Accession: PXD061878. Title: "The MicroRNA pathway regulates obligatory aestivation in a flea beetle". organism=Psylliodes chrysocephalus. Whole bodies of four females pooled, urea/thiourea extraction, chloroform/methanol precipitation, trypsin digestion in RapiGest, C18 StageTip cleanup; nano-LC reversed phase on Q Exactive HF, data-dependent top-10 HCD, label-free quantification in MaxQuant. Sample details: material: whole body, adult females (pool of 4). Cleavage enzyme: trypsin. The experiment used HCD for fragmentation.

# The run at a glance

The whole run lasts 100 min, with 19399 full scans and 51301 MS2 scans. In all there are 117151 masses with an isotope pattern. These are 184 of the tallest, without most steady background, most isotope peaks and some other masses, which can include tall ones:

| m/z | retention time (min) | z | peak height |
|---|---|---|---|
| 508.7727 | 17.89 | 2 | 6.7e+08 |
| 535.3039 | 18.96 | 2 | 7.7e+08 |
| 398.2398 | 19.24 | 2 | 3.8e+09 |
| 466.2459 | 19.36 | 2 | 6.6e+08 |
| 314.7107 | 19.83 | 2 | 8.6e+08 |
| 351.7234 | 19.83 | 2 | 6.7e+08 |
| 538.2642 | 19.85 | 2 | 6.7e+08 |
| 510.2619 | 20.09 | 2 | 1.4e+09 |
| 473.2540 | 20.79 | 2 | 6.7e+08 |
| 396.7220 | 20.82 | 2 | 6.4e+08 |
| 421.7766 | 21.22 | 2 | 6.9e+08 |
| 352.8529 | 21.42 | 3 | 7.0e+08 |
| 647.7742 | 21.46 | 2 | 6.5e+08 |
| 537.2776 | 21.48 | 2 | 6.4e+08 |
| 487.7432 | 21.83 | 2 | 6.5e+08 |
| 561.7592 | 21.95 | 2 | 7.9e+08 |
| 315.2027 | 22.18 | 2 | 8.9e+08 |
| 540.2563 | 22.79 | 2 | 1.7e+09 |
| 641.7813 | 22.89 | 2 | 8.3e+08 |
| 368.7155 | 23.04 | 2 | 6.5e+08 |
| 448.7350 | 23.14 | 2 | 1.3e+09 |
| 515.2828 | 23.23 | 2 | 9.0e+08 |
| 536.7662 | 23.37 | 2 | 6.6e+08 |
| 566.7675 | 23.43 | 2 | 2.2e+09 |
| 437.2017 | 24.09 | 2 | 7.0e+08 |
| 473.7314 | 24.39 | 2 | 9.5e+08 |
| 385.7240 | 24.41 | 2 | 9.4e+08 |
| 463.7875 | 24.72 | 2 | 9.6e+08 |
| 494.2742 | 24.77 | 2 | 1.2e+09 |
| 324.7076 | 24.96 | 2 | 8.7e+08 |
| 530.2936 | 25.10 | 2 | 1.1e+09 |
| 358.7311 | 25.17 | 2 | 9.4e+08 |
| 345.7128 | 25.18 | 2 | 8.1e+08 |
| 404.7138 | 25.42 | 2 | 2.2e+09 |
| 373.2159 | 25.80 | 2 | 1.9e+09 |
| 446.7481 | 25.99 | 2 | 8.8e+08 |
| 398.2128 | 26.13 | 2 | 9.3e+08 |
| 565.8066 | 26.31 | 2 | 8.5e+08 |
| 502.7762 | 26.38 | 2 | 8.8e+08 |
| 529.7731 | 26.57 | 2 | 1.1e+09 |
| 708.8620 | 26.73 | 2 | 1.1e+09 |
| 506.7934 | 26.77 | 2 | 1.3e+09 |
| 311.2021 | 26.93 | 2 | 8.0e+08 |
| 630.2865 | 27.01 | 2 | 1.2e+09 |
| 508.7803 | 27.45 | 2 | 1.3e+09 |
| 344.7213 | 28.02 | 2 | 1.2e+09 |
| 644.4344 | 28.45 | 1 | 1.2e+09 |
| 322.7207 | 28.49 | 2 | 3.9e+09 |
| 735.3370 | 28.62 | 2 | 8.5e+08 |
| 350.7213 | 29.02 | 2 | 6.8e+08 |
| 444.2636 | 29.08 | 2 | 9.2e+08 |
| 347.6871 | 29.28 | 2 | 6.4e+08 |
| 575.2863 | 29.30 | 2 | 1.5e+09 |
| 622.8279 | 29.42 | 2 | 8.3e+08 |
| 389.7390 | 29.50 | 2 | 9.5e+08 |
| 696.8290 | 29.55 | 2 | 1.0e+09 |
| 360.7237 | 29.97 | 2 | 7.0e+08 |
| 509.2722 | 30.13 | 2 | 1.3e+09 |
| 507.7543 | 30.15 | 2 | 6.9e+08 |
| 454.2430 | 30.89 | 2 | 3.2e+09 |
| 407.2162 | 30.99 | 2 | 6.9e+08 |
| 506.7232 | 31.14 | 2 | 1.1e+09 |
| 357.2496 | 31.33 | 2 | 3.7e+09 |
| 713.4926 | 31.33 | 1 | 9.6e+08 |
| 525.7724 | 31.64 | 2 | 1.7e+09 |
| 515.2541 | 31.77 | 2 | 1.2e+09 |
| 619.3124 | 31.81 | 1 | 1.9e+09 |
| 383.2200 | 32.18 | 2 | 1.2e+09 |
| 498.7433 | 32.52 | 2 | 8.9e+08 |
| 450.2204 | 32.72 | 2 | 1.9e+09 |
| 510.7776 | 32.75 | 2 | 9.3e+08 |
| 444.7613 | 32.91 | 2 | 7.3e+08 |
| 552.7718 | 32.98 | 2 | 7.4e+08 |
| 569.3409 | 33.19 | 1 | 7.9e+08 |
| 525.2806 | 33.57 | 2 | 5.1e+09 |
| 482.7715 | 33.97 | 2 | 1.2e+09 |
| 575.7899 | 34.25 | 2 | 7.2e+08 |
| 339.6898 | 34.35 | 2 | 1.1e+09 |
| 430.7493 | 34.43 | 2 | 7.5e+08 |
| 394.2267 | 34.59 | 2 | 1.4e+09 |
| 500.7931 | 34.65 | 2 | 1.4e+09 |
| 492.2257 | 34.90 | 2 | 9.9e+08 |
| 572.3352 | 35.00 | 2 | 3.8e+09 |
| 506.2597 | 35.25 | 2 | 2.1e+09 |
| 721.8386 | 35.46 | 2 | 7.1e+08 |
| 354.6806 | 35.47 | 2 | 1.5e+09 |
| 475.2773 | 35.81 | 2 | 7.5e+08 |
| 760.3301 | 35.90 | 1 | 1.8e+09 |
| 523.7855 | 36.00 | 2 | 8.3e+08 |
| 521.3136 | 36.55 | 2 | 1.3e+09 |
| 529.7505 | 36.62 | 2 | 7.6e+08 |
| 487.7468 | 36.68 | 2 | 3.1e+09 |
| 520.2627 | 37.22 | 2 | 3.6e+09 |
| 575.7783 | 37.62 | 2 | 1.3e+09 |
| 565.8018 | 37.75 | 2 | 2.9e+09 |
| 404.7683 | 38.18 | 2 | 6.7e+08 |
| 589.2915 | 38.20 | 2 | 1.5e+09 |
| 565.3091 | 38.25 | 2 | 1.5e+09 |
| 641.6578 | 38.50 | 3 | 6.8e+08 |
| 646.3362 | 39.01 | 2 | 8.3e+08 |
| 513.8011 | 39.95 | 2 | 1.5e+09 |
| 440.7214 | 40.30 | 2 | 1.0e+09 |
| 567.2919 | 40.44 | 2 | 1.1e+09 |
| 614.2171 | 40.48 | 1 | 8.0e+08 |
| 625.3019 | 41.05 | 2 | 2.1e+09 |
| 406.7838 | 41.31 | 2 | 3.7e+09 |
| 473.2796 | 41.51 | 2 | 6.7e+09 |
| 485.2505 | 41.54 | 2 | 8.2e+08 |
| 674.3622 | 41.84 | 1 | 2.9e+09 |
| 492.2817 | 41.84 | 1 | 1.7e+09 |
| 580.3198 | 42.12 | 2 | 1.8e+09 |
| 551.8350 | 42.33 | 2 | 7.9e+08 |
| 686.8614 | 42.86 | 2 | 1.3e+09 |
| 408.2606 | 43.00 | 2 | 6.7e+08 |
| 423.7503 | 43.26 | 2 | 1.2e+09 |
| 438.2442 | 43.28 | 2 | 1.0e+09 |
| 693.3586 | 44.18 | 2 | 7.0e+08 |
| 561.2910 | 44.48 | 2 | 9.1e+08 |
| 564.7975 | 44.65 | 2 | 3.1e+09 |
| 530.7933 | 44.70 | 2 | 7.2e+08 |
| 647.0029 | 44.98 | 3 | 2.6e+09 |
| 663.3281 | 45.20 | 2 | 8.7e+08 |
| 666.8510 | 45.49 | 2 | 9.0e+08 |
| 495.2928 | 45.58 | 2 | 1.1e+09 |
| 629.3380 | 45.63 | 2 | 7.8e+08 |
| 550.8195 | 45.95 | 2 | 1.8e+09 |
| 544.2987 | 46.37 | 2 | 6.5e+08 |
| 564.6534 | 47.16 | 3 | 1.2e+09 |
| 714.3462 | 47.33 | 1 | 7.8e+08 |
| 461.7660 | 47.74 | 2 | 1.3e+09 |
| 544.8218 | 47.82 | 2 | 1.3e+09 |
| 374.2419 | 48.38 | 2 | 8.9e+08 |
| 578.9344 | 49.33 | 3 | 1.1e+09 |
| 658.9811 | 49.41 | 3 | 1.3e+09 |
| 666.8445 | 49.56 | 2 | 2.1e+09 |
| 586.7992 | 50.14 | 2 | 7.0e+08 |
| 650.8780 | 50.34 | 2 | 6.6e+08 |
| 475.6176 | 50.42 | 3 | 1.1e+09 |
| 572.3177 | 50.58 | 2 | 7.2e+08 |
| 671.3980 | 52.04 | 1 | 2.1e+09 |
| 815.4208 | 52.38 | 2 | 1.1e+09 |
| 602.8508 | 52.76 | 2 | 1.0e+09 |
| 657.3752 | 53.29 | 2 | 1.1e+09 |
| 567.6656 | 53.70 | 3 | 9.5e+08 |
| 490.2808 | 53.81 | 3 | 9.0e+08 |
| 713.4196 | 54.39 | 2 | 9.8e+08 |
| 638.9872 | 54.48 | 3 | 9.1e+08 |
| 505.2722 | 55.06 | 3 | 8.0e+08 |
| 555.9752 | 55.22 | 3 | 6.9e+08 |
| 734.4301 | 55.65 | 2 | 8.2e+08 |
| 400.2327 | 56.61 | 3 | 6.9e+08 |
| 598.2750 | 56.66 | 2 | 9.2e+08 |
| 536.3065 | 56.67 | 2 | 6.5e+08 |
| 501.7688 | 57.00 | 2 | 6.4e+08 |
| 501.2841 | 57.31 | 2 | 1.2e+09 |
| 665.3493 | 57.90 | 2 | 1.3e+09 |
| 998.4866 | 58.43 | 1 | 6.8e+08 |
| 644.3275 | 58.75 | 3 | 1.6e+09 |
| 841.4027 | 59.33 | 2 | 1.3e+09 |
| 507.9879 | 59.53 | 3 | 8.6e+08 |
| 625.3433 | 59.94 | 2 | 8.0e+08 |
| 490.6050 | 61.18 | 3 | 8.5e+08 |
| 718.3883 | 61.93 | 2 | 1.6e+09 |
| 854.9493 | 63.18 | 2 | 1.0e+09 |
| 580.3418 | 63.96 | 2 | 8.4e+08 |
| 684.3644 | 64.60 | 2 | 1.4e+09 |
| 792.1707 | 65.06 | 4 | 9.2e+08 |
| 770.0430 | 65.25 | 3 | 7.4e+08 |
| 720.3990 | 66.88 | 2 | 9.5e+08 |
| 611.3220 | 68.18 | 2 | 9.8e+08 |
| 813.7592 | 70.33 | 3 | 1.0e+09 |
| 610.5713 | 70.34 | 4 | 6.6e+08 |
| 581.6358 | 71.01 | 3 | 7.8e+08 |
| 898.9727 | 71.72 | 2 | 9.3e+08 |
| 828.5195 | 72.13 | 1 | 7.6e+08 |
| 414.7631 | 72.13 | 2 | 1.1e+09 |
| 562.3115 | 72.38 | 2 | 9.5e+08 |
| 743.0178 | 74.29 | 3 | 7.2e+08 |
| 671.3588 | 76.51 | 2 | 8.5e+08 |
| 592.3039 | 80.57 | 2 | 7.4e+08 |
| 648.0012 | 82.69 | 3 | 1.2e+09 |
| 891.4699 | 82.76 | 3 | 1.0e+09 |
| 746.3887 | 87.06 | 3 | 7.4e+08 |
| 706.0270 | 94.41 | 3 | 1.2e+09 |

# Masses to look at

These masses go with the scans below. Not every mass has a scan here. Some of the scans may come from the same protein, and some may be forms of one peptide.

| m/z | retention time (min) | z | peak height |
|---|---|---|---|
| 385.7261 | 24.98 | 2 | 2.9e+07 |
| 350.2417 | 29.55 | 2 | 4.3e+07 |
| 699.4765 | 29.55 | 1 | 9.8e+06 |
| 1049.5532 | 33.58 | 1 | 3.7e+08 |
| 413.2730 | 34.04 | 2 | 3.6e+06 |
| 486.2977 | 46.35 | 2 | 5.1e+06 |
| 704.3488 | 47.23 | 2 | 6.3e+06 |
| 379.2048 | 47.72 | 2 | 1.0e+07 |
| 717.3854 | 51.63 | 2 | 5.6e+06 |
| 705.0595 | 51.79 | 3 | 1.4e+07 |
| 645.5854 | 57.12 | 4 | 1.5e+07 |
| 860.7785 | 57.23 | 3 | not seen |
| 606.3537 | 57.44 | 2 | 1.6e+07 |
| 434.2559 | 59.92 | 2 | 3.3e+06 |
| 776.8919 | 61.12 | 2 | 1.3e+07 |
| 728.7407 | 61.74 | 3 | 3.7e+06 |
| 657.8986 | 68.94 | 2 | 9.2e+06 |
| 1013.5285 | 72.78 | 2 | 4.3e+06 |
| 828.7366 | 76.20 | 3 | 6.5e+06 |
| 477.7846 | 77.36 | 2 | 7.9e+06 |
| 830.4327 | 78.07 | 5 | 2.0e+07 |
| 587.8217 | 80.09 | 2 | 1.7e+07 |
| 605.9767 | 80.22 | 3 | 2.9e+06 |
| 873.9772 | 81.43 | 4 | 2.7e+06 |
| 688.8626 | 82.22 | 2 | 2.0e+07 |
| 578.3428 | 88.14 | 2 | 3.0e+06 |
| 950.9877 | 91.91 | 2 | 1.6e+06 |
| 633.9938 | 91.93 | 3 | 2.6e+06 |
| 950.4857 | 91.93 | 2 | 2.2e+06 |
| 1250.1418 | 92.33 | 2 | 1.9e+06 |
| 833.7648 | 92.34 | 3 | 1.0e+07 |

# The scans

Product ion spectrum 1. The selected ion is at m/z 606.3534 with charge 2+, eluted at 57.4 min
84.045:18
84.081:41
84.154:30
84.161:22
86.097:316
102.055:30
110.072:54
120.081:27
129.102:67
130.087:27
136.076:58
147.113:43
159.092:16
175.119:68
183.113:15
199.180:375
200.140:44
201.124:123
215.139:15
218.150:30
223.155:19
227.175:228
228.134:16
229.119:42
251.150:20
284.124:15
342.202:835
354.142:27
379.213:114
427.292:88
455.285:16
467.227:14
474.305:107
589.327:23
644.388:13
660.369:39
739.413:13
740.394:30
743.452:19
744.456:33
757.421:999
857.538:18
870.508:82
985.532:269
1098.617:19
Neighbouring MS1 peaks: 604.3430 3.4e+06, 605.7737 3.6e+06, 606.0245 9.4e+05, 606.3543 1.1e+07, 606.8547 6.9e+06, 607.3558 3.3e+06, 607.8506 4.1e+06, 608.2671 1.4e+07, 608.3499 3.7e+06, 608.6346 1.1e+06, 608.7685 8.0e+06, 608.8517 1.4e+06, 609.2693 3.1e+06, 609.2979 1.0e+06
Fragment annotation: {"y1": 175.119, "y4": 474.305, "y5": 589.327, "y6": 660.369, "y7": 757.421, "y7²⁺": 379.213, "y8": 870.508, "y9": 985.532, "y10": 1098.617, "b2": 227.175, "b3": 342.202, "b4": 455.285, "y7-H2O": 739.413, "y7-NH3": 740.394, "a2": 199.180, "a4": 427.292, "internal LD-CO": 201.124, "internal LD": 229.119, "internal PAD": 284.124, "immonium L/I": 86.097}
ID: LLDIPADSVLR
Chance of being right: 99%

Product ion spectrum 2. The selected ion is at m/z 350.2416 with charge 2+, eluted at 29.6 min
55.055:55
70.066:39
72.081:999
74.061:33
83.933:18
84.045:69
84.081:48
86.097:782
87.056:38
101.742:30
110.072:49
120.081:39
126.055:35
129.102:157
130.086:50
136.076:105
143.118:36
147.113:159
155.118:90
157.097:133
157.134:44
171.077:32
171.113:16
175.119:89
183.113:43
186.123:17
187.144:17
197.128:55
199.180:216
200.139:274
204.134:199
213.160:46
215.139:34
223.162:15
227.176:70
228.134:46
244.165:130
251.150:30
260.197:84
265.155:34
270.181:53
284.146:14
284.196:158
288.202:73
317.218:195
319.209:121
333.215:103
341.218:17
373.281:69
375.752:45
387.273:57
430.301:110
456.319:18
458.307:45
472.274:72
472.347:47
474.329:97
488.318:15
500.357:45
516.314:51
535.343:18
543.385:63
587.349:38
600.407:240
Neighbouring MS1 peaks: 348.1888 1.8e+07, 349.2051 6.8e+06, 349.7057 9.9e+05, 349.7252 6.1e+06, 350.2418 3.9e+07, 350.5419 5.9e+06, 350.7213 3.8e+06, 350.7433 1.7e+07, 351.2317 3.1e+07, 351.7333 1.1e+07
Fragment annotation: {"y1": 147.113, "y2": 204.134, "y3": 317.218, "y4": 430.301, "y5": 543.385, "y6": 600.407, "b2": 157.097, "b3": 270.181, "y1-NH3": 130.086, "y2-H2O": 186.123, "a2": 129.102, "internal GL-CO": 143.118, "internal GL": 171.113, "internal LI-CO": 199.180, "internal LI": 227.176, "internal GLI": 284.196, "immonium V": 72.081, "immonium K-NH3": 84.081, "immonium L/I": 86.097}
ID: VGLIIGK
Chance of being right: 90%

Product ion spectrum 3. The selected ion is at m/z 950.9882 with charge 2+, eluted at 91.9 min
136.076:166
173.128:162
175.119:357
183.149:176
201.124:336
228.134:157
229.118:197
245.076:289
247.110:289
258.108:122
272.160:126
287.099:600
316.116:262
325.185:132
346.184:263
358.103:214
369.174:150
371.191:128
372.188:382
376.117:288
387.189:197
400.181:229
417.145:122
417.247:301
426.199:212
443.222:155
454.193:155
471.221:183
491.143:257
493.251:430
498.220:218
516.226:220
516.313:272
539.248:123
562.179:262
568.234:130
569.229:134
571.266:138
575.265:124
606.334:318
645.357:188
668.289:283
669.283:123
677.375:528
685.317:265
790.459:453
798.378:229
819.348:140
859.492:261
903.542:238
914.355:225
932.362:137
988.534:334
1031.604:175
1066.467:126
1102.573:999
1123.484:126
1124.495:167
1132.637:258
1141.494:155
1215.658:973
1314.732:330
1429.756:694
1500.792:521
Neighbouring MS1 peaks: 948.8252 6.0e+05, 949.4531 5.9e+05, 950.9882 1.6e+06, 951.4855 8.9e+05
Fragment annotation: {"y1": 175.119, "y3": 417.247, "y4": 516.313, "y5": 645.357, "y7": 859.492, "y8": 988.534, "y9": 1102.573, "y10": 1215.658, "y11": 1314.732, "y12": 1429.756, "y13": 1500.792, "b3": 287.099, "b4": 400.181, "b5": 471.221, "b7": 685.317, "b5-NH3": 454.193, "b6-H2O": 568.234, "b7-NH3": 668.289, "a4": 372.188, "internal EV-CO": 201.124, "internal NL": 228.134, "internal EV": 229.118}
ID: GDNLADVINETLEVLER as its M+1 isotope
Chance of being right: 99%

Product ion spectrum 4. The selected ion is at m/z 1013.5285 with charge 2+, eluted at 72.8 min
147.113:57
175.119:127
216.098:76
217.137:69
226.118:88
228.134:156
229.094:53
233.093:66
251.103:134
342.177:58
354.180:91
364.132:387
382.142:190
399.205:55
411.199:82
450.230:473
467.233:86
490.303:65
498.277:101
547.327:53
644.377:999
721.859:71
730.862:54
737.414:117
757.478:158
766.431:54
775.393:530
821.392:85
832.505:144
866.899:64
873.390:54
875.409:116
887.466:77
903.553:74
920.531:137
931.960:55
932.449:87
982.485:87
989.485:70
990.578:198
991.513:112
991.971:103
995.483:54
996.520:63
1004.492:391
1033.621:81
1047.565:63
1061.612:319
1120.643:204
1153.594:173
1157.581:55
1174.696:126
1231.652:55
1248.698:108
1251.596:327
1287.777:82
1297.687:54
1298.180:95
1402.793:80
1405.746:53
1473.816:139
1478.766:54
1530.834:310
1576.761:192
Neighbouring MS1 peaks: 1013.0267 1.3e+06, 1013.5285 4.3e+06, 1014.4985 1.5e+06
Fragment annotation: {"y1": 147.113, "y4": 490.303, "y5": 547.327, "y6": 644.377, "y8": 920.531, "y9": 1033.621, "y10": 1120.643, "y11": 1248.698, "y13": 1473.816, "y13²⁺": 737.414, "y14": 1530.834, "b2": 251.103, "b3": 382.142, "b2-H2O": 233.093, "b3-H2O": 364.132, "internal PQQ": 354.180, "internal MIGP": 399.205, "internal GPQQ": 411.199}
ID: YSMIGPQQSLYLPGPFVK as its M+1 isotope
Chance of being right: 99%

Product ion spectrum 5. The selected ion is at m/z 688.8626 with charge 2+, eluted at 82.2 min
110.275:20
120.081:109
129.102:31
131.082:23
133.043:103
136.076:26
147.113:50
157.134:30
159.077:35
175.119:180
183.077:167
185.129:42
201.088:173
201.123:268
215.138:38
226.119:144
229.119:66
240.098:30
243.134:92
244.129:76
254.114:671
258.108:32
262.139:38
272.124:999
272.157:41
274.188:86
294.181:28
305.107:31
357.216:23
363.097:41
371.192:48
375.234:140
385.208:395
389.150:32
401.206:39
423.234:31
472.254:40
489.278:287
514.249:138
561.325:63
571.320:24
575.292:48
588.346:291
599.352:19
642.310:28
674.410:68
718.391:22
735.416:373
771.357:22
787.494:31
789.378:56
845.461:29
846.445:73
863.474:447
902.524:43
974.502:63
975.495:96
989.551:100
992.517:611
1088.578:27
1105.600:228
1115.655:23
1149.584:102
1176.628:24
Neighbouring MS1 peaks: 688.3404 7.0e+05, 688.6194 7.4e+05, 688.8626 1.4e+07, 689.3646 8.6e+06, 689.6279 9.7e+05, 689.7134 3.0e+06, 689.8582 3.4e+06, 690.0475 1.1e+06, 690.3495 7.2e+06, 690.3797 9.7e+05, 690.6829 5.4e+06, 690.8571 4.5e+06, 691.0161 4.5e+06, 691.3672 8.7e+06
Fragment annotation: {"y1": 175.119, "y2": 274.188, "y3": 375.234, "y4": 489.278, "y5": 588.346, "y6": 735.416, "y7": 863.474, "y8": 992.517, "y9": 1105.600, "y10": 1176.628, "b2": 201.088, "b3": 272.124, "b4": 385.208, "b5": 514.249, "b6": 642.310, "b7": 789.378, "y4-NH3": 472.254, "y5-NH3": 571.320, "y6-NH3": 718.391, "y7-H2O": 845.461, "y7-NH3": 846.445, "y7-H2O²⁺": 423.234, "y8-H2O": 974.502, "y8-NH3": 975.495, "y9-NH3": 1088.578, "b2-H2O": 183.077, "b3-H2O": 254.114, "a3": 244.129, "a4": 357.216, "internal SA-CO": 131.082, "internal AL-CO": 157.134, "internal SA": 159.077, "internal AL": 185.129, "internal TV": 201.123, "internal LE-CO": 215.138, "internal EQ-H2O": 240.098, "internal LE": 243.134, "internal EQ": 258.108, "internal LEQ": 371.192, "internal SALE": 401.206, "immonium F": 120.081}
ID: (ac)-ASALEQFVNTVR
Chance of being right: 99%
Likely co-fragmented peptide: DIC(cam)SDILSVLDK/2 at m/z 689.35, with y1 147.113, b2 229.119, y2 262.139, b3 389.150, y5 561.325, y6 674.410, y7 787.494, y8 902.524, y9 989.551, y10 1149.584

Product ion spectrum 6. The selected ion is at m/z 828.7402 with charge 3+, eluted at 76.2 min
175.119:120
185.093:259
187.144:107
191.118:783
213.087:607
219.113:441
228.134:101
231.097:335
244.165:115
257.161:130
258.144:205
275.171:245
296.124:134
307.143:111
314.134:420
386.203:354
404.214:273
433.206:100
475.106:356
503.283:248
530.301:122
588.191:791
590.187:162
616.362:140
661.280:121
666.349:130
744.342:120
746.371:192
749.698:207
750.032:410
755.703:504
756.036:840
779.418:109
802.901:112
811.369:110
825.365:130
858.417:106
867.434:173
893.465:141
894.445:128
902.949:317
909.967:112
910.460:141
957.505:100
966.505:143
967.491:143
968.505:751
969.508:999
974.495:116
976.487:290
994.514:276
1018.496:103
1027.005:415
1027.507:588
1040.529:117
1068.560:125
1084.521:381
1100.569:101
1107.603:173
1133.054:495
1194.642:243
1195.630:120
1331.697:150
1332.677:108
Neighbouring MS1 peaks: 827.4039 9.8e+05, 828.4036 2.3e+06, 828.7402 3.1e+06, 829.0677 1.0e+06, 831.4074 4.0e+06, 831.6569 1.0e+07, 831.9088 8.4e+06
Fragment annotation: {"y2": 275.171, "y3": 404.214, "y4": 503.283, "y5": 616.362, "y6": 779.418, "y7": 893.465, "y8": 994.514, "y9": 1107.603, "y10": 1194.642, "y11": 1331.697, "y11²⁺": 666.349, "y12²⁺": 746.371, "y13²⁺": 802.901, "y14²⁺": 867.434, "y15²⁺": 902.949, "y16²⁺": 976.487, "y17²⁺": 1027.005, "y18²⁺": 1084.521, "y19²⁺": 1133.054, "y19³⁺": 755.703, "b2": 219.113, "y2-H2O": 257.161, "y2-NH3": 258.144, "y3-H2O": 386.203, "y14-H2O²⁺": 858.417, "y15-NH3²⁺": 894.445, "y16-H2O²⁺": 967.491, "y17-NH3²⁺": 1018.496, "a2": 191.118, "internal PD-CO": 185.093, "internal PD": 213.087, "internal PDT-H2O": 296.124, "internal PDT": 314.134, "internal PDTFAE": 661.280, "y19³⁺ iso1": 756.036, "y17²⁺ iso1": 1027.507}
ID: FAPDTFAELC(cam)HSLTNYLVEQK as its M+1 isotope
Chance of being right: 99%

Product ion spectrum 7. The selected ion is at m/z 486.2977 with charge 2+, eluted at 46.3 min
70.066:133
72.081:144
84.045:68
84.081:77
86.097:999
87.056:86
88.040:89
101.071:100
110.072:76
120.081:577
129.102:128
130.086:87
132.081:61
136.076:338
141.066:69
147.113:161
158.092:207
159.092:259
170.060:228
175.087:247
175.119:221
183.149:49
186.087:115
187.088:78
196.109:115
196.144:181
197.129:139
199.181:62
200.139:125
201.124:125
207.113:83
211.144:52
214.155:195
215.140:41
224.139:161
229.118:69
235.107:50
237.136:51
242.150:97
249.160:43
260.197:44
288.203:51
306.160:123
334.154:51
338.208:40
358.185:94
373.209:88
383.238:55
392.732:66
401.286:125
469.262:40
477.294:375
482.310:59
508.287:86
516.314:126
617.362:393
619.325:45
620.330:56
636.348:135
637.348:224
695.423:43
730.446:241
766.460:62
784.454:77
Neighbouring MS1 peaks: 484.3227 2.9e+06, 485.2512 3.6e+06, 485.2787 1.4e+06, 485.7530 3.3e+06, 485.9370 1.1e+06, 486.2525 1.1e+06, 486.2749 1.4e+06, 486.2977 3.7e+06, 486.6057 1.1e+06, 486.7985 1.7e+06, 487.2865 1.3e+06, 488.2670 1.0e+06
Fragment annotation: {"y1": 175.119, "y2": 288.203, "y3": 401.286, "y4": 516.314, "y5": 617.362, "y6": 730.446, "b2": 242.150, "y1-NH3": 158.092, "b2-H2O": 224.139, "b3-NH3": 338.208, "a1": 101.071, "a2": 214.155, "precursor-H2O²⁺": 477.294, "immonium Q-NH3": 84.045, "immonium L/I": 86.097, "immonium D": 88.040}
ID: QLITDIIR
Chance of being right: 99%
Likely co-fragmented peptide: NALDLYANVVHVK/3 at m/z 485.94, with y1 147.113, b2 186.087, y3 383.238, y4 482.310, y6 695.423, y7 766.460

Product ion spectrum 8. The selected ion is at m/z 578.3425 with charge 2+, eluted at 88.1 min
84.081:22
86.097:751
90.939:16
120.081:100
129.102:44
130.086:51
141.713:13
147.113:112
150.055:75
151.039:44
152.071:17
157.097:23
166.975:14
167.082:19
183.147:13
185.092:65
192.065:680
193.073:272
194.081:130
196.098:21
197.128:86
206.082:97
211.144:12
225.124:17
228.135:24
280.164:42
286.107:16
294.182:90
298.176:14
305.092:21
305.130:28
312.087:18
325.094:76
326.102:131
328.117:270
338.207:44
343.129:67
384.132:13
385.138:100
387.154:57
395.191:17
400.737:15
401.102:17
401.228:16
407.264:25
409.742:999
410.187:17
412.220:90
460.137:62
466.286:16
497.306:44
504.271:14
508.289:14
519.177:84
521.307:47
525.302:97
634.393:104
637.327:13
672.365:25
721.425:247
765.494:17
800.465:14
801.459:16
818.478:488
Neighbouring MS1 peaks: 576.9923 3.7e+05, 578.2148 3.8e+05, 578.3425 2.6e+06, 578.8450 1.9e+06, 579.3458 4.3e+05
Fragment annotation: {"y1": 147.113, "y2": 294.182, "y3": 407.264, "y4": 521.307, "y5": 634.393, "y6": 721.425, "y7": 818.478, "y7²⁺": 409.742, "y8²⁺": 466.286, "b2": 225.124, "b3": 338.207, "y1-H2O": 129.102, "y1-NH3": 130.086, "y7-H2O": 800.465, "y7-H2O²⁺": 400.737, "y7-NH3²⁺": 401.228, "a2": 197.128, "internal PS-CO": 157.097, "internal PS-H2O": 167.082, "internal PS": 185.092, "internal LP": 211.144, "internal LN": 228.135, "internal LPS-H2O": 280.164, "internal LPS": 298.176, "internal PSLN": 412.220, "internal PSLNL": 525.302, "immonium K-NH3": 84.081, "immonium L/I": 86.097, "immonium F": 120.081}
ID: (pyro)-QILPSLNLFK
Chance of being right: 99%

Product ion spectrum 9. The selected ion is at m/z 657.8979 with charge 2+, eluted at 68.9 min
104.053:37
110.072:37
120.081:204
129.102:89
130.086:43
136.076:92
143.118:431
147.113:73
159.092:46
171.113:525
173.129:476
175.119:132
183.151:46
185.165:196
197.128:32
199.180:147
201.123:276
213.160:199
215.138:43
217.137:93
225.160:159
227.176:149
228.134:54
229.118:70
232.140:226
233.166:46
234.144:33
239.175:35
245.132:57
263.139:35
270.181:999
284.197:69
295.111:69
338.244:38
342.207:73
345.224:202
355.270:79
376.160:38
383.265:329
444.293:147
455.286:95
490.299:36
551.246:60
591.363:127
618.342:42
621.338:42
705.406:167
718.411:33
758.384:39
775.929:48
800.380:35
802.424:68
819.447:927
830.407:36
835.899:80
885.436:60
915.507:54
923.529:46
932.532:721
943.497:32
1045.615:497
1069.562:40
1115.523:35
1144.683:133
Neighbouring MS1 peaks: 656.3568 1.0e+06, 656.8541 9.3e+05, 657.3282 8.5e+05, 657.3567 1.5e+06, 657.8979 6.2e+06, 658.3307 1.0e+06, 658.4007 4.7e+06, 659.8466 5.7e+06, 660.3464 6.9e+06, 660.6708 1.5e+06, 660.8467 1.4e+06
Fragment annotation: {"y1": 175.119, "y2": 232.140, "y3": 345.224, "y4": 444.293, "y5": 591.363, "y6": 705.406, "y7": 819.447, "y8": 932.532, "y9": 1045.615, "y10": 1144.683, "b2": 171.113, "b3": 270.181, "b4": 383.265, "y7-NH3": 802.424, "y8-NH3": 915.507, "a2": 143.118, "a4": 355.270, "internal IV-CO": 185.165, "internal LI-CO": 199.180, "internal IV": 213.160, "internal LI": 227.176, "internal IN": 228.134, "internal NNF": 376.160, "immonium F": 120.081}
ID: GIVLINNFVLGR
Chance of being right: 98%

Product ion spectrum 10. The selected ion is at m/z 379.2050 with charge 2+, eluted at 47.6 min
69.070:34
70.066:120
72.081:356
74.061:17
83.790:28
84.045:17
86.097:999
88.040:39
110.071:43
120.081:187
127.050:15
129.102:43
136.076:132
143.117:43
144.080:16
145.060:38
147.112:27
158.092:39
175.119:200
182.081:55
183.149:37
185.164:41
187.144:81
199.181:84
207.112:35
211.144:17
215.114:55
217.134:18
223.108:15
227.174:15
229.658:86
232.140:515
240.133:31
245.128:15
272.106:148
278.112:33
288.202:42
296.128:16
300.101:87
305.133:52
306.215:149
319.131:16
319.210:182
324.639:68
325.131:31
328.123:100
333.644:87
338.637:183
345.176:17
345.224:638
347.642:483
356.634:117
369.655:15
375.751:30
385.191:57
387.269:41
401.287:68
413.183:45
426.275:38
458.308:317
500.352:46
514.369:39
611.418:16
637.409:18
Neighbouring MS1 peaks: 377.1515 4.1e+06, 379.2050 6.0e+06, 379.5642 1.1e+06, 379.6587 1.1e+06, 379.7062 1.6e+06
Fragment annotation: {"y1": 175.119, "y2": 232.140, "y3": 345.224, "y4": 458.308, "y4²⁺": 229.658, "b3": 300.101, "b4": 413.183, "y1-NH3": 158.092, "y2-NH3": 215.114, "a3": 272.106, "a4": 385.191, "internal II-CO": 199.181, "internal II": 227.174, "immonium V": 72.081, "immonium L/I": 86.097}
ID: C(pyrocam)GVIIGR
Chance of being right: 25%

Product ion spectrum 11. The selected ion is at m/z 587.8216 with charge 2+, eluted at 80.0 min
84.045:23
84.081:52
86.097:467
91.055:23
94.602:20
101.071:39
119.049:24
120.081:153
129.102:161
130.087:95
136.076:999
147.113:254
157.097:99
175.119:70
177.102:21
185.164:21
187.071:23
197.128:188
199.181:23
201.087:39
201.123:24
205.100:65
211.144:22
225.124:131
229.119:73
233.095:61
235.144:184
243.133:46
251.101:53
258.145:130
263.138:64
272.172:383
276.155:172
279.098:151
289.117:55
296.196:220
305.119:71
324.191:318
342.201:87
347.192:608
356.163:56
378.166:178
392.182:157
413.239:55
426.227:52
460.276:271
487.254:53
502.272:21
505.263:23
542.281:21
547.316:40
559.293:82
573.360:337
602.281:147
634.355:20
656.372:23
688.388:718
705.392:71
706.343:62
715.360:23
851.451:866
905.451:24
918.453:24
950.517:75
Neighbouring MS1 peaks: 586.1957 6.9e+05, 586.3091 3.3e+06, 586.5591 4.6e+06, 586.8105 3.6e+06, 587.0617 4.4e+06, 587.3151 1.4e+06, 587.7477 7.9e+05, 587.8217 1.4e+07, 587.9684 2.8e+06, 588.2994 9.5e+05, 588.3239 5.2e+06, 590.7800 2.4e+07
Fragment annotation: {"y1": 147.113, "y2": 276.155, "y3": 347.192, "y4": 460.276, "y5": 573.360, "y6": 688.388, "y7": 851.451, "y7²⁺": 426.227, "y8": 950.517, "b2": 225.124, "b3": 324.191, "b4": 487.254, "b5": 602.281, "b6": 715.360, "y1-H2O": 129.102, "y1-NH3": 130.087, "y2-H2O": 258.145, "a1": 84.045, "a2": 197.128, "a3": 296.196, "internal AE": 201.087, "internal DL-CO": 201.123, "internal DL": 229.119, "internal VY-CO": 235.144, "internal YD-CO": 251.101, "internal VY": 263.138, "internal YD": 279.098, "internal DLI": 342.201, "internal VYD": 378.166, "internal YDL": 392.182, "internal DLIA": 413.239, "internal YDLI": 505.263, "immonium K-NH3": 84.081, "immonium L/I": 86.097, "immonium Q": 101.071, "immonium Y": 136.076}
ID: (pyro)-QLVYDLIAEK
Chance of being right: 99%

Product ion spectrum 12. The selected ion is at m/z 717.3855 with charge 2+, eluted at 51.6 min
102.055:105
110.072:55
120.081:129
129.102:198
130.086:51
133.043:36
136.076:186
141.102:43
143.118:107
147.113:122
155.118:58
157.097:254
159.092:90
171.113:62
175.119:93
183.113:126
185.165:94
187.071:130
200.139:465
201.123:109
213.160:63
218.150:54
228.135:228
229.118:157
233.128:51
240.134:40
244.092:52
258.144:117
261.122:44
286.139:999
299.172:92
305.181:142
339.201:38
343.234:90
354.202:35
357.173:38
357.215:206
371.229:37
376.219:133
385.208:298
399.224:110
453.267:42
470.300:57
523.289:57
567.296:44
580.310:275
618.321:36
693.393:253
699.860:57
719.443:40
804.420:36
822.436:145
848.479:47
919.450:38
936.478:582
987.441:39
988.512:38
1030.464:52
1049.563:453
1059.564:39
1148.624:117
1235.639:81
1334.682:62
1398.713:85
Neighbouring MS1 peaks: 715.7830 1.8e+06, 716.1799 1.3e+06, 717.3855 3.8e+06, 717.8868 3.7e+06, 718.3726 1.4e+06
Fragment annotation: {"y1": 147.113, "y2": 218.150, "y3": 305.181, "y4": 376.219, "y5": 523.289, "y6": 580.310, "y7": 693.393, "y8": 822.436, "y9": 936.478, "y10": 1049.563, "y11": 1148.624, "b2": 157.097, "b3": 286.139, "b4": 385.208, "y1-NH3": 130.086, "y2-H2O": 200.139, "y2-NH3": 201.123, "y8-H2O": 804.420, "y9-NH3": 919.450, "a2": 129.102, "a3": 258.144, "a4": 357.215, "internal LG-CO": 143.118, "internal LG": 171.113, "internal VI-CO": 185.165, "internal GE": 187.071, "internal VI": 213.160, "internal IN": 228.135, "internal EV": 229.118, "internal NE": 244.092, "internal GEVI": 399.224, "immonium E": 102.055, "immonium F": 120.081}
ID: VGEVINELGFASAK
Chance of being right: 99%

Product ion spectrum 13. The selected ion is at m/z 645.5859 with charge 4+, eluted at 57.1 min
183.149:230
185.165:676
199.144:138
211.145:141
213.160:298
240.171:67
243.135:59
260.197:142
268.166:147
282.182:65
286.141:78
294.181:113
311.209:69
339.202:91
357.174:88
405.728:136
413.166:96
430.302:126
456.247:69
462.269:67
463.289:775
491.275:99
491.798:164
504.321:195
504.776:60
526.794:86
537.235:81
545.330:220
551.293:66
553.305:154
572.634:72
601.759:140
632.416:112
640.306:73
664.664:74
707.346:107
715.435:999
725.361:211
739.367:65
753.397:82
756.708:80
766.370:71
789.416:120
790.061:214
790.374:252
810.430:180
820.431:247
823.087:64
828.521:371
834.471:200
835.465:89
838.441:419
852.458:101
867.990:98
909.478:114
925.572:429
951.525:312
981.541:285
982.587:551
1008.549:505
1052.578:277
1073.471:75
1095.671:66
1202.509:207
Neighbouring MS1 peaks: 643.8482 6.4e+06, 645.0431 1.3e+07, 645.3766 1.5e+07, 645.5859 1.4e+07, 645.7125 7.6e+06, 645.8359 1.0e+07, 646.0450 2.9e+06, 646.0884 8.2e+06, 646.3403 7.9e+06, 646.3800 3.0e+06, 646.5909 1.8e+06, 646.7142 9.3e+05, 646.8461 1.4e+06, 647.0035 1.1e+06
Fragment annotation: {"y2": 294.181, "y4": 504.321, "y5": 632.416, "y7": 834.471, "y8": 981.541, "y8²⁺": 491.275, "y9": 1052.578, "y9²⁺": 526.794, "y14²⁺": 789.416, "y17³⁺": 664.664, "y19³⁺": 756.708, "b2": 213.160, "a2": 185.165, "internal PGEE": 413.166}
ID: IVVFEHYNPGEEIAFSDKPIFK
Chance of being right: 90%
Likely co-fragmented peptide: VVSQHSSLLGPLAVDAVLK/3 at m/z 645.04, with b2 199.144, y2 260.197, y4 430.302, y5 545.330, b5 551.293, y7 715.435, b7 725.361, y8 828.521, b8 838.441, y9 925.572, b9 951.525, b10 1008.549

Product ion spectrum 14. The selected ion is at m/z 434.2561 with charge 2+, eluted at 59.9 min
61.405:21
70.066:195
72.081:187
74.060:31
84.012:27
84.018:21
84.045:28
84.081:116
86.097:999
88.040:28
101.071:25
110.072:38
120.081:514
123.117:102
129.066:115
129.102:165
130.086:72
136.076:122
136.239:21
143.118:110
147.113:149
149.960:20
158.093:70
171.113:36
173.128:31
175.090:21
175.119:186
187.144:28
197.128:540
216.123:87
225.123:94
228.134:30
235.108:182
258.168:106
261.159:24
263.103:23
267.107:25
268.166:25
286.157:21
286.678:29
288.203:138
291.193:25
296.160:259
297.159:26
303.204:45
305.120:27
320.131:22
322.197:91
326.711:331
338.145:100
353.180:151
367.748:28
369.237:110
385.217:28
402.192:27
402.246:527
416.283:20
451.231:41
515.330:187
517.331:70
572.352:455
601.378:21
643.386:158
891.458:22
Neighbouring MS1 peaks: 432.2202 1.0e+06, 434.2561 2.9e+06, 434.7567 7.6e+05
Fragment annotation: {"y1": 175.119, "y2": 288.203, "y3": 402.246, "y4": 515.330, "y4²⁺": 258.168, "y5": 572.352, "y5²⁺": 286.678, "y6": 643.386, "y6²⁺": 322.197, "b2": 225.123, "b3": 296.160, "b4": 353.180, "y1-NH3": 158.093, "y3-NH3": 385.217, "a1": 84.045, "a2": 197.128, "a3": 268.166, "internal AG": 129.066, "internal GL-CO": 143.118, "internal GL": 171.113, "internal LN": 228.134, "immonium L/I": 86.097, "immonium Q": 101.071}
ID: (pyro)-QIAGLNLR
Chance of being right: 99%

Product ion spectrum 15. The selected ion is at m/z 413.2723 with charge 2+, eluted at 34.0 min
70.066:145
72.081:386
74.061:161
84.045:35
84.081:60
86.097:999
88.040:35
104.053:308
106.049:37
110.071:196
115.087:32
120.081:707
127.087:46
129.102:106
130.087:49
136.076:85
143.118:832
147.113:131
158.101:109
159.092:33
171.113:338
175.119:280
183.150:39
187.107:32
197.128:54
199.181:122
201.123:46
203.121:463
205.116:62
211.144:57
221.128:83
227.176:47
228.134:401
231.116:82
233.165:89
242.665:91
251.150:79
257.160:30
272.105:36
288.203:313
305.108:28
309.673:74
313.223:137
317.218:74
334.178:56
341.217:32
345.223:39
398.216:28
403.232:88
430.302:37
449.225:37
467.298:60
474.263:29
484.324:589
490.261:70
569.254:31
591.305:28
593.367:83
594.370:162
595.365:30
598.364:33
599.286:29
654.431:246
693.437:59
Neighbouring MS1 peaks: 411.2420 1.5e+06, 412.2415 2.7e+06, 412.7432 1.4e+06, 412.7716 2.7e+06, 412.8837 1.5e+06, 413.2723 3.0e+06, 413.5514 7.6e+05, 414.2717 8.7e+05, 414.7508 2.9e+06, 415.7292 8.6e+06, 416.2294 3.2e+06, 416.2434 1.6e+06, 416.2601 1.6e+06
Fragment annotation: {"y1": 175.119, "y4": 484.324, "y4²⁺": 242.665, "y6": 654.431, "b2": 171.113, "b3": 228.134, "b4": 341.217, "y2-NH3": 257.160, "y4-NH3": 467.298, "a2": 143.118, "a4": 313.223, "internal IP-CO": 183.150, "internal IP": 211.144, "immonium P": 70.066, "immonium V": 72.081, "immonium L/I": 86.097}
ID: AVGIPIVR as its M+1 isotope
Chance of being right: 80%

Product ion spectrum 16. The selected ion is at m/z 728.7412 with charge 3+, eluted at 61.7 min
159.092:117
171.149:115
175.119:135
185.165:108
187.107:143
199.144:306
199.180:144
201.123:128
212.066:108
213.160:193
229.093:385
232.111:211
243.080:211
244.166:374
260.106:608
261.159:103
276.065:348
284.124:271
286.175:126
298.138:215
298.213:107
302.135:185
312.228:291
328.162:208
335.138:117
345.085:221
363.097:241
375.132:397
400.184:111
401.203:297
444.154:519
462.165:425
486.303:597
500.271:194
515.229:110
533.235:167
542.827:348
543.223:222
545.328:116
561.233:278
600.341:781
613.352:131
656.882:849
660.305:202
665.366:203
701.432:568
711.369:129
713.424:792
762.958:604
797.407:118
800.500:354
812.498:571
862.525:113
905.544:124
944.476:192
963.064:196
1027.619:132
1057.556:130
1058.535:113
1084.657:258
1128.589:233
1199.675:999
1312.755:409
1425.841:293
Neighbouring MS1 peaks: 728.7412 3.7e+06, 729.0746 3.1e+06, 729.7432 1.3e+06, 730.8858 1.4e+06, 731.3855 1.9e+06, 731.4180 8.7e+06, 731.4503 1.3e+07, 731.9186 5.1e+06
Fragment annotation: {"y1": 175.119, "y4": 486.303, "y6": 701.432, "y7": 800.500, "y9": 1027.619, "y10": 1084.657, "y10²⁺": 542.827, "y11": 1199.675, "y11²⁺": 600.341, "y12": 1312.755, "y12²⁺": 656.882, "y13": 1425.841, "y13²⁺": 713.424, "y14²⁺": 762.958, "y15²⁺": 812.498, "y17²⁺": 905.544, "y18²⁺": 963.064, "b2": 260.106, "b3": 375.132, "b4": 462.165, "b5": 561.233, "b6": 660.305, "b4-H2O": 444.154, "b5-H2O": 543.223, "a2": 232.111, "a5": 533.235, "internal VV-CO": 171.149, "internal VL-CO": 185.165, "internal SV": 187.107, "internal VV": 199.144, "internal VL": 213.160, "internal C(cam)D": 276.065, "internal DSV-H2O": 284.124, "internal SVV": 286.175, "internal VVV": 298.213, "internal DSV": 302.135, "internal VVL": 312.228, "internal C(cam)DS-H2O": 345.085, "internal C(cam)DS": 363.097, "internal LN(deam)GN": 400.184, "internal DSVV": 401.203}
ID: VC(cam)DSVVVLLN(deam)GNLVSKPLTR
Chance of being right: 99%

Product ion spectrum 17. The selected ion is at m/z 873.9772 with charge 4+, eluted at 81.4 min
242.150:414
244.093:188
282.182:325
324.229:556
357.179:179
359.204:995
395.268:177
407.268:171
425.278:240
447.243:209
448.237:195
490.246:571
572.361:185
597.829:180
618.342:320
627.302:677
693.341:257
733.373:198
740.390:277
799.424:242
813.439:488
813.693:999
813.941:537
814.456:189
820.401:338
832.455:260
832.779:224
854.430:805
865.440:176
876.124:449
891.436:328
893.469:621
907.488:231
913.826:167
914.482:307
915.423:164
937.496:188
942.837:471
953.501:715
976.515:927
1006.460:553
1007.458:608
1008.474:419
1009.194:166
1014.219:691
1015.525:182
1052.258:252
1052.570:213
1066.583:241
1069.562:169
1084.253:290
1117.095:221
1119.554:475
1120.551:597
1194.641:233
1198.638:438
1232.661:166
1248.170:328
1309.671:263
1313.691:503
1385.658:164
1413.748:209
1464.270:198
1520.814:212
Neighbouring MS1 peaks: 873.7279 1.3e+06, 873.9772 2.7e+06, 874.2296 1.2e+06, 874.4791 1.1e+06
Fragment annotation: {"y3": 359.204, "y4": 490.246, "y5": 627.302, "y6": 740.390, "y7": 854.430, "y8": 953.501, "y9": 1066.583, "y10": 1194.641, "y10²⁺": 597.829, "y11": 1309.671, "y20²⁺": 1117.095, "y21²⁺": 1198.638, "y21³⁺": 799.424, "y22²⁺": 1248.170, "y22³⁺": 832.455, "y23²⁺": 1313.691, "y23³⁺": 876.124, "y24³⁺": 913.826, "y25²⁺": 1413.748, "y25³⁺": 942.837, "y26²⁺": 1464.270, "y26³⁺": 976.515, "y27²⁺": 1520.814, "y27³⁺": 1014.219, "y29³⁺": 1084.253, "y29⁴⁺": 813.439, "b3": 242.150, "internal DQ": 244.093, "internal API": 282.182, "internal PIL": 324.229, "internal DQL": 357.179, "internal APIL": 395.268, "internal PILT": 425.278, "y29⁴⁺ iso1": 813.693, "y29⁴⁺ iso2": 813.941}
ID: VAAPILTSIMVYGRPLVQSSVDQLVNIHMPSR as its M+1 isotope
Chance of being right: 99%

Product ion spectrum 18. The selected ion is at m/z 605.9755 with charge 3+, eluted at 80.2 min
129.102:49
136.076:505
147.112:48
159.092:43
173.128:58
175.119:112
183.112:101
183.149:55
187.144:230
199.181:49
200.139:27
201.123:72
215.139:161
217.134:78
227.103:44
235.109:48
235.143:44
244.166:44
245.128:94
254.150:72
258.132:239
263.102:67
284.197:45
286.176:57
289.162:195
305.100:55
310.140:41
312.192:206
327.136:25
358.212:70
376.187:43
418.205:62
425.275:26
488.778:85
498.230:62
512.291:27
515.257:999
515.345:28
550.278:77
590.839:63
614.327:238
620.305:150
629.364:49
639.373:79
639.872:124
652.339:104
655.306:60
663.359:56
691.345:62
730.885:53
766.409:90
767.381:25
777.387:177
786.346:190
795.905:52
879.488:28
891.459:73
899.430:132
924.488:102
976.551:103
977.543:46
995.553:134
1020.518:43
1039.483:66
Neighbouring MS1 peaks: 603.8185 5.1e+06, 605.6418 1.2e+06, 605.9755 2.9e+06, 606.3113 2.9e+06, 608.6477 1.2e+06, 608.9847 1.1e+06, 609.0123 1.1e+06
Fragment annotation: {"y1": 175.119, "y2": 289.162, "y3": 418.205, "y4": 515.257, "y4²⁺": 258.132, "y5": 614.327, "y6": 777.387, "y8": 1039.483, "b2": 201.123, "b6": 629.364, "b8": 891.459, "y4-NH3": 498.230, "b2-H2O": 183.112, "b3-H2O": 254.150, "b9-H2O": 1020.518, "a2": 173.128, "a3": 244.166, "internal PF-CO": 217.134, "internal PE": 227.103, "internal FD-CO": 235.109, "internal PF": 245.128, "internal FD": 263.102, "internal PFL": 358.212, "internal LFD": 376.187, "internal PFLFD": 620.305, "internal PFLFDF": 767.381, "immonium Y": 136.076}
ID: VTAPFLFDFYVPENR as its M+1 isotope
Chance of being right: 99%

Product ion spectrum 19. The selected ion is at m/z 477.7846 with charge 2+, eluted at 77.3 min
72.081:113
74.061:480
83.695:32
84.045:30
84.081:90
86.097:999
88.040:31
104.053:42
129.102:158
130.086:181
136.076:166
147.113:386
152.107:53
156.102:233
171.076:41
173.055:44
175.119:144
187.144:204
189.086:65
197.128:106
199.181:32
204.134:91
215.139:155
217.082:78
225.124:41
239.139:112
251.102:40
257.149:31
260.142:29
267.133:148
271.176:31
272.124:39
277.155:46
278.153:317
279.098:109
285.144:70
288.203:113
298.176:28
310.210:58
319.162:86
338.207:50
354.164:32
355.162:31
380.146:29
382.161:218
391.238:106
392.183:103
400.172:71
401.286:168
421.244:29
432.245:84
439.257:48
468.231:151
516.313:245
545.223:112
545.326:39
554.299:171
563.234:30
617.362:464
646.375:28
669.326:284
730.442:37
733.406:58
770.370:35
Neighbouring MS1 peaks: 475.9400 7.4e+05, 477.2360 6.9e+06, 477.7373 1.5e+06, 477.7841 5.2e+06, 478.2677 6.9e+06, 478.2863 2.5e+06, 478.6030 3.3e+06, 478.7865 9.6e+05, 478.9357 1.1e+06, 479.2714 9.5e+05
Compared with scan 7, this peptide measures about 17.03 Da lighter. Recurring here: scan 7's y1, y2, y3, y4, y5 and y6. Moved by the same mass: scan 7's b2 to 225.124.
Fragment annotation: {"y1": 175.119, "y2": 288.203, "y3": 401.286, "y4": 516.313, "y5": 617.362, "y6": 730.442, "b2": 225.124, "b3": 338.207, "b4": 439.257, "y2-NH3": 271.176, "b4-H2O": 421.244, "a1": 84.045, "a2": 197.128, "a3": 310.210, "immonium T": 74.061, "immonium L/I": 86.097, "immonium D": 88.040}
ID: (pyro)-QLITDIIR
Chance of being right: 99%

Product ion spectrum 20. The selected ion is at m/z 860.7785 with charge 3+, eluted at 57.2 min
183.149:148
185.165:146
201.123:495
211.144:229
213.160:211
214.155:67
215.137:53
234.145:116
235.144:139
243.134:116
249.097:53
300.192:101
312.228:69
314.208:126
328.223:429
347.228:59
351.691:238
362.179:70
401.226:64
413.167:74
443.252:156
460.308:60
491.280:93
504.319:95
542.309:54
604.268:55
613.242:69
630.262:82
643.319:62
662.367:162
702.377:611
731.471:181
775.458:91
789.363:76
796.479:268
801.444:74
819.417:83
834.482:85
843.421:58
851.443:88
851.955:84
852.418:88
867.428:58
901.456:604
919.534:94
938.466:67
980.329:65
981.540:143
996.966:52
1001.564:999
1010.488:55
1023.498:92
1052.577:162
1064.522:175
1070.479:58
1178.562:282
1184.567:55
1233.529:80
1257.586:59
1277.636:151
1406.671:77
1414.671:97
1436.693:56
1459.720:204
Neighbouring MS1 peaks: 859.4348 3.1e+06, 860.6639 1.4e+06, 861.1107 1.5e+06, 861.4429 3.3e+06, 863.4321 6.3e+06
Fragment annotation: {"y4": 504.319, "y7": 834.482, "y8": 981.540, "y8²⁺": 491.280, "y9": 1052.577, "b2": 213.160, "b3": 312.228, "b11²⁺": 643.319, "b12": 1414.671, "a2": 185.165}
ID: IVVFEHYNPGEEIAFSDKPIFK as its M+1 isotope
Chance of being right: 90%

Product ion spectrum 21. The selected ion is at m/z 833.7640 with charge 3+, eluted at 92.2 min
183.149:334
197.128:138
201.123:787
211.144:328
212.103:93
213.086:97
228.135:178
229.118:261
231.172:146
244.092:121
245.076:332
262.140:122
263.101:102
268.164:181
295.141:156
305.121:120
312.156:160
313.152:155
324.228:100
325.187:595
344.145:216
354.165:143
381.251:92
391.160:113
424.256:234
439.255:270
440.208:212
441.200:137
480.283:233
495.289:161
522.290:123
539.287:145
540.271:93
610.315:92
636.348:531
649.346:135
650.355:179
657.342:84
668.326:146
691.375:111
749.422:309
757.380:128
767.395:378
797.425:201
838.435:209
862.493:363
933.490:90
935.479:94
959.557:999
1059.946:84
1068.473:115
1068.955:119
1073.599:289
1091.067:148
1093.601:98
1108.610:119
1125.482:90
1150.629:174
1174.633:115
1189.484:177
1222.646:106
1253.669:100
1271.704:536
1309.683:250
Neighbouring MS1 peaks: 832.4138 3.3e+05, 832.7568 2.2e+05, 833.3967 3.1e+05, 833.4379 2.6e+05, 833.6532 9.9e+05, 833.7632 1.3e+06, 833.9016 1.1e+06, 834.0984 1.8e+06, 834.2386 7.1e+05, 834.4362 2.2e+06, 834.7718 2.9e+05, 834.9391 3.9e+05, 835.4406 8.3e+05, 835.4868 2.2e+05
Fragment annotation: {"y2": 262.140, "y4": 522.290, "y6": 749.422, "y7": 862.493, "y8": 959.557, "y8²⁺": 480.283, "y9": 1073.599, "y10": 1174.633, "y11": 1271.704, "b2": 229.118, "b3": 344.145, "b4": 441.200, "b5": 540.271, "b6": 668.326, "b7": 767.395, "b8": 838.435, "y12-H2O²⁺": 691.375, "a2": 201.123, "internal PL-CO": 183.149, "internal PV": 197.128, "internal PL": 211.144, "internal NP": 212.103, "internal DP": 213.086, "internal VQ": 228.135, "internal DQ": 244.092, "internal FD": 263.101, "internal PTN-H2O": 295.141, "internal DPV": 312.156, "internal PTN": 313.152, "internal PLL": 324.228, "internal PVQ": 325.187, "internal FDQ": 391.160, "internal PVQV": 424.256}
ID: DIDPVQVAFDQPTNPLLNFLDK
Chance of being right: 99%

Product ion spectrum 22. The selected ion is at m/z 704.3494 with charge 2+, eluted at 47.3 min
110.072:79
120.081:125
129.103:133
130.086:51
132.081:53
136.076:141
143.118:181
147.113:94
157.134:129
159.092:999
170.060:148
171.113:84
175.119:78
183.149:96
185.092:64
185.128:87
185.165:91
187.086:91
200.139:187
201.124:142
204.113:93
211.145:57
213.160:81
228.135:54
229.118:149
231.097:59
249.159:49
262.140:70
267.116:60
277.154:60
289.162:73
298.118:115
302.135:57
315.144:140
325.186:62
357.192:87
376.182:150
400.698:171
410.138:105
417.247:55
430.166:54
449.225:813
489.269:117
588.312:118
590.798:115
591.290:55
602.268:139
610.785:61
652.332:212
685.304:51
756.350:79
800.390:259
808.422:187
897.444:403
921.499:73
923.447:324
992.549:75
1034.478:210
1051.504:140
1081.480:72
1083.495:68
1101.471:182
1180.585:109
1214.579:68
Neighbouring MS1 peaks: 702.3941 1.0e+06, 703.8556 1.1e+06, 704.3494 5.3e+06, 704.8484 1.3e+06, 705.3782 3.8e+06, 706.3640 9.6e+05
Fragment annotation: {"y1": 147.113, "y2": 262.140, "y3": 376.182, "y4": 489.269, "y5": 652.332, "y7": 808.422, "y8": 923.447, "y9": 1051.504, "b2": 171.113, "b3": 357.192, "y1-H2O": 129.103, "y1-NH3": 130.086, "y9-NH3": 1034.478, "y10-NH3²⁺": 610.785, "a2": 143.118, "immonium Y": 136.076, "immonium W": 159.092}
ID: GLWQDGVYLNDK
Chance of being right: 99%

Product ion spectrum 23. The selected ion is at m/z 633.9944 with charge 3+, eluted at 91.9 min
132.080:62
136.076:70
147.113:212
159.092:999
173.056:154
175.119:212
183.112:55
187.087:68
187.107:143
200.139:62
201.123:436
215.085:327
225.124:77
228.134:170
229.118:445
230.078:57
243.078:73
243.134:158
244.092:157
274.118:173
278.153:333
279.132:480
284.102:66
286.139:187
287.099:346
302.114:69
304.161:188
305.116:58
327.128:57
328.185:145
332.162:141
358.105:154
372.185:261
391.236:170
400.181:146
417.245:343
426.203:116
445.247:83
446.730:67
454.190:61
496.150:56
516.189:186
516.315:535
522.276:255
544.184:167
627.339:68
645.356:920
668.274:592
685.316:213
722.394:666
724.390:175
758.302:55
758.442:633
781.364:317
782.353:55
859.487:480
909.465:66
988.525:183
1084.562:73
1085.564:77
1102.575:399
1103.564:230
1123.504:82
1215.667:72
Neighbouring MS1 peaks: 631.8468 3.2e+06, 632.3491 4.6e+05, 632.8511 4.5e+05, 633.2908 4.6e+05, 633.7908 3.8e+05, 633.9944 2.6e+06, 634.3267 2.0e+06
Fragment annotation: {"y1": 175.119, "y2": 304.161, "y3": 417.245, "y4": 516.315, "y5": 645.356, "y6": 758.442, "y7": 859.487, "y8": 988.525, "y9": 1102.575, "y10": 1215.667, "b2": 173.056, "b3": 287.099, "b4": 400.181, "b7": 685.316, "y5-H2O": 627.339, "y9-H2O": 1084.562, "b5-NH3": 454.190, "b8-NH3": 781.364, "a4": 372.185, "internal ADV": 286.139, "internal DVI": 328.185, "y9-H2O iso1": 1085.564}
ID: GDNLADVINETLEVLER
Chance of being right: 99%

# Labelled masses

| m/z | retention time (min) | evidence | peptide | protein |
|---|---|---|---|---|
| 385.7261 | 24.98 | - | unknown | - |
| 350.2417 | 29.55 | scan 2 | VGLIIGK | K Homology domain-containing protein (A0A9P0CEI0) |
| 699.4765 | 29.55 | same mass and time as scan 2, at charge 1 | VGLIIGK | K Homology domain-containing protein (A0A9P0CEI0) |
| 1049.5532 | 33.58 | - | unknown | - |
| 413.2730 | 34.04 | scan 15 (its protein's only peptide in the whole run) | AVGIPIVR as its M+1 isotope (uncertain) | phosphatidate phosphatase (A0A9P0D8V4), if the peptide is right (rests on one peptide) |
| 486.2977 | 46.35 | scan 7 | QLITDIIR | K Homology domain-containing protein (A0A9P0CEI0) |
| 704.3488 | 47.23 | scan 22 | GLWQDGVYLNDK | Beta-galactosidase (A0A9P0D495) |
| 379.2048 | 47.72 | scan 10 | C(pyrocam)GVIIGR (only a guess) | K Homology domain-containing protein (A0A9P0CEI0), if the peptide is right |
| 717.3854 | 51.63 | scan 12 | VGEVINELGFASAK | Alpha-tubulin N-acetyltransferase (A0A9P0CZQ5) |
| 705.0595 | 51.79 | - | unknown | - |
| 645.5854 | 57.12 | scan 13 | IVVFEHYNPGEEIAFSDKPIFK | Beta-galactosidase (A0A9P0D495) |
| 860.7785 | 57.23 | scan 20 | IVVFEHYNPGEEIAFSDKPIFK as its M+1 isotope | Beta-galactosidase (A0A9P0D495) |
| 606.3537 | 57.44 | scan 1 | LLDIPADSVLR | Beta-galactosidase (A0A9P0D495) |
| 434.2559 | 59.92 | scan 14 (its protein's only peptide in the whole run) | (pyro)-QIAGLNLR | phosphatidate phosphatase (A0A9P0D8V4) (rests on one peptide) |
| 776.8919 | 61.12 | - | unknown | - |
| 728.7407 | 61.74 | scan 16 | VC(cam)DSVVVLLN(deam)GNLVSKPLTR | Beta-galactosidase (A0A9P0D495) |
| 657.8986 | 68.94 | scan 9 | GIVLINNFVLGR | Beta-galactosidase (A0A9P0D495) |
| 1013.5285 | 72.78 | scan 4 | YSMIGPQQSLYLPGPFVK as its M+1 isotope | Beta-galactosidase (A0A9P0D495) |
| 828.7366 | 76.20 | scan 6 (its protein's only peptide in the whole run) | FAPDTFAELC(cam)HSLTNYLVEQK as its M+1 isotope | COP9 signalosome complex subunit 3 (A0A9P0GLD7) (rests on one peptide) |
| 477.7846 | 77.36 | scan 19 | (pyro)-QLITDIIR | K Homology domain-containing protein (A0A9P0CEI0) |
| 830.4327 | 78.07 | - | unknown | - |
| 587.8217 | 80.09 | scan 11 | (pyro)-QLVYDLIAEK | K Homology domain-containing protein (A0A9P0CEI0) |
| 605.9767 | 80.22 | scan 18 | VTAPFLFDFYVPENR as its M+1 isotope | Alpha-tubulin N-acetyltransferase (A0A9P0CZQ5) |
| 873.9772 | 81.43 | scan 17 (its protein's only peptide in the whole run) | VAAPILTSIMVYGRPLVQSSVDQLVNIHMPSR as its M+1 isotope | phosphatidate phosphatase (A0A9P0D8V4) (rests on one peptide) |
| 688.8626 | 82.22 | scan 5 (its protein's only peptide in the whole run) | (ac)-ASALEQFVNTVR | COP9 signalosome complex subunit 3 (A0A9P0GLD7) (rests on one peptide) |
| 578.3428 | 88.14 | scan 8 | (pyro)-QILPSLNLFK | Parkin coregulated gene protein homolog (A0A9P0D7E2) |
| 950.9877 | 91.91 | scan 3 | GDNLADVINETLEVLER as its M+1 isotope | Parkin coregulated gene protein homolog (A0A9P0D7E2) |
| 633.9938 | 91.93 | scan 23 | GDNLADVINETLEVLER | Parkin coregulated gene protein homolog (A0A9P0D7E2) |
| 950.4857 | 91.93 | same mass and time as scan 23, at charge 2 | GDNLADVINETLEVLER | Parkin coregulated gene protein homolog (A0A9P0D7E2) |
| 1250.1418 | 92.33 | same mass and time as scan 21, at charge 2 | DIDPVQVAFDQPTNPLLNFLDK | Alpha-tubulin N-acetyltransferase (A0A9P0CZQ5) |
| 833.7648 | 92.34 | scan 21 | DIDPVQVAFDQPTNPLLNFLDK | Alpha-tubulin N-acetyltransferase (A0A9P0CZQ5) |

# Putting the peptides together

- Scans 1, 4, 9, 13, 16, 20 and 22: 6 peptides of Beta-galactosidase (PSYICH_LOCUS10103, A0A9P0D495). These scans cover residues 434-444, 449-468, 520-531, 590-619 and 625-646 of its 652 residues.
- Scans 2, 7, 11 and 19: 3 peptides of K Homology domain-containing protein (PSYICH_LOCUS3491, A0A9P0CEI0). These scans cover residues 154-161, 227-233 and 278-287 of its 789 residues. Scan 10 may belong here too.
- Scans 3, 8 and 23: 2 peptides of Parkin coregulated gene protein homolog (PSYICH_LOCUS13380, A0A9P0D7E2). These scans cover residues 176-185 and 202-218 of its 241 residues.
- Scans 5 and 6: 2 peptides of COP9 signalosome complex subunit 3 (PSYICH_LOCUS15043, A0A9P0GLD7). These scans cover residues 2-13 and 96-116 of its 429 residues.
- Scans 12, 18 and 21: 3 peptides of Alpha-tubulin N-acetyltransferase (PSYICH_LOCUS11627, A0A9P0CZQ5). These scans cover residues 41-54, 113-127 and 145-166 of its 239 residues.
- Scans 14 and 17: 2 peptides of phosphatidate phosphatase (PSYICH_LOCUS14257, A0A9P0D8V4). These scans cover residues 548-579 and 668-675 of its 913 residues. Scan 15 may belong here too.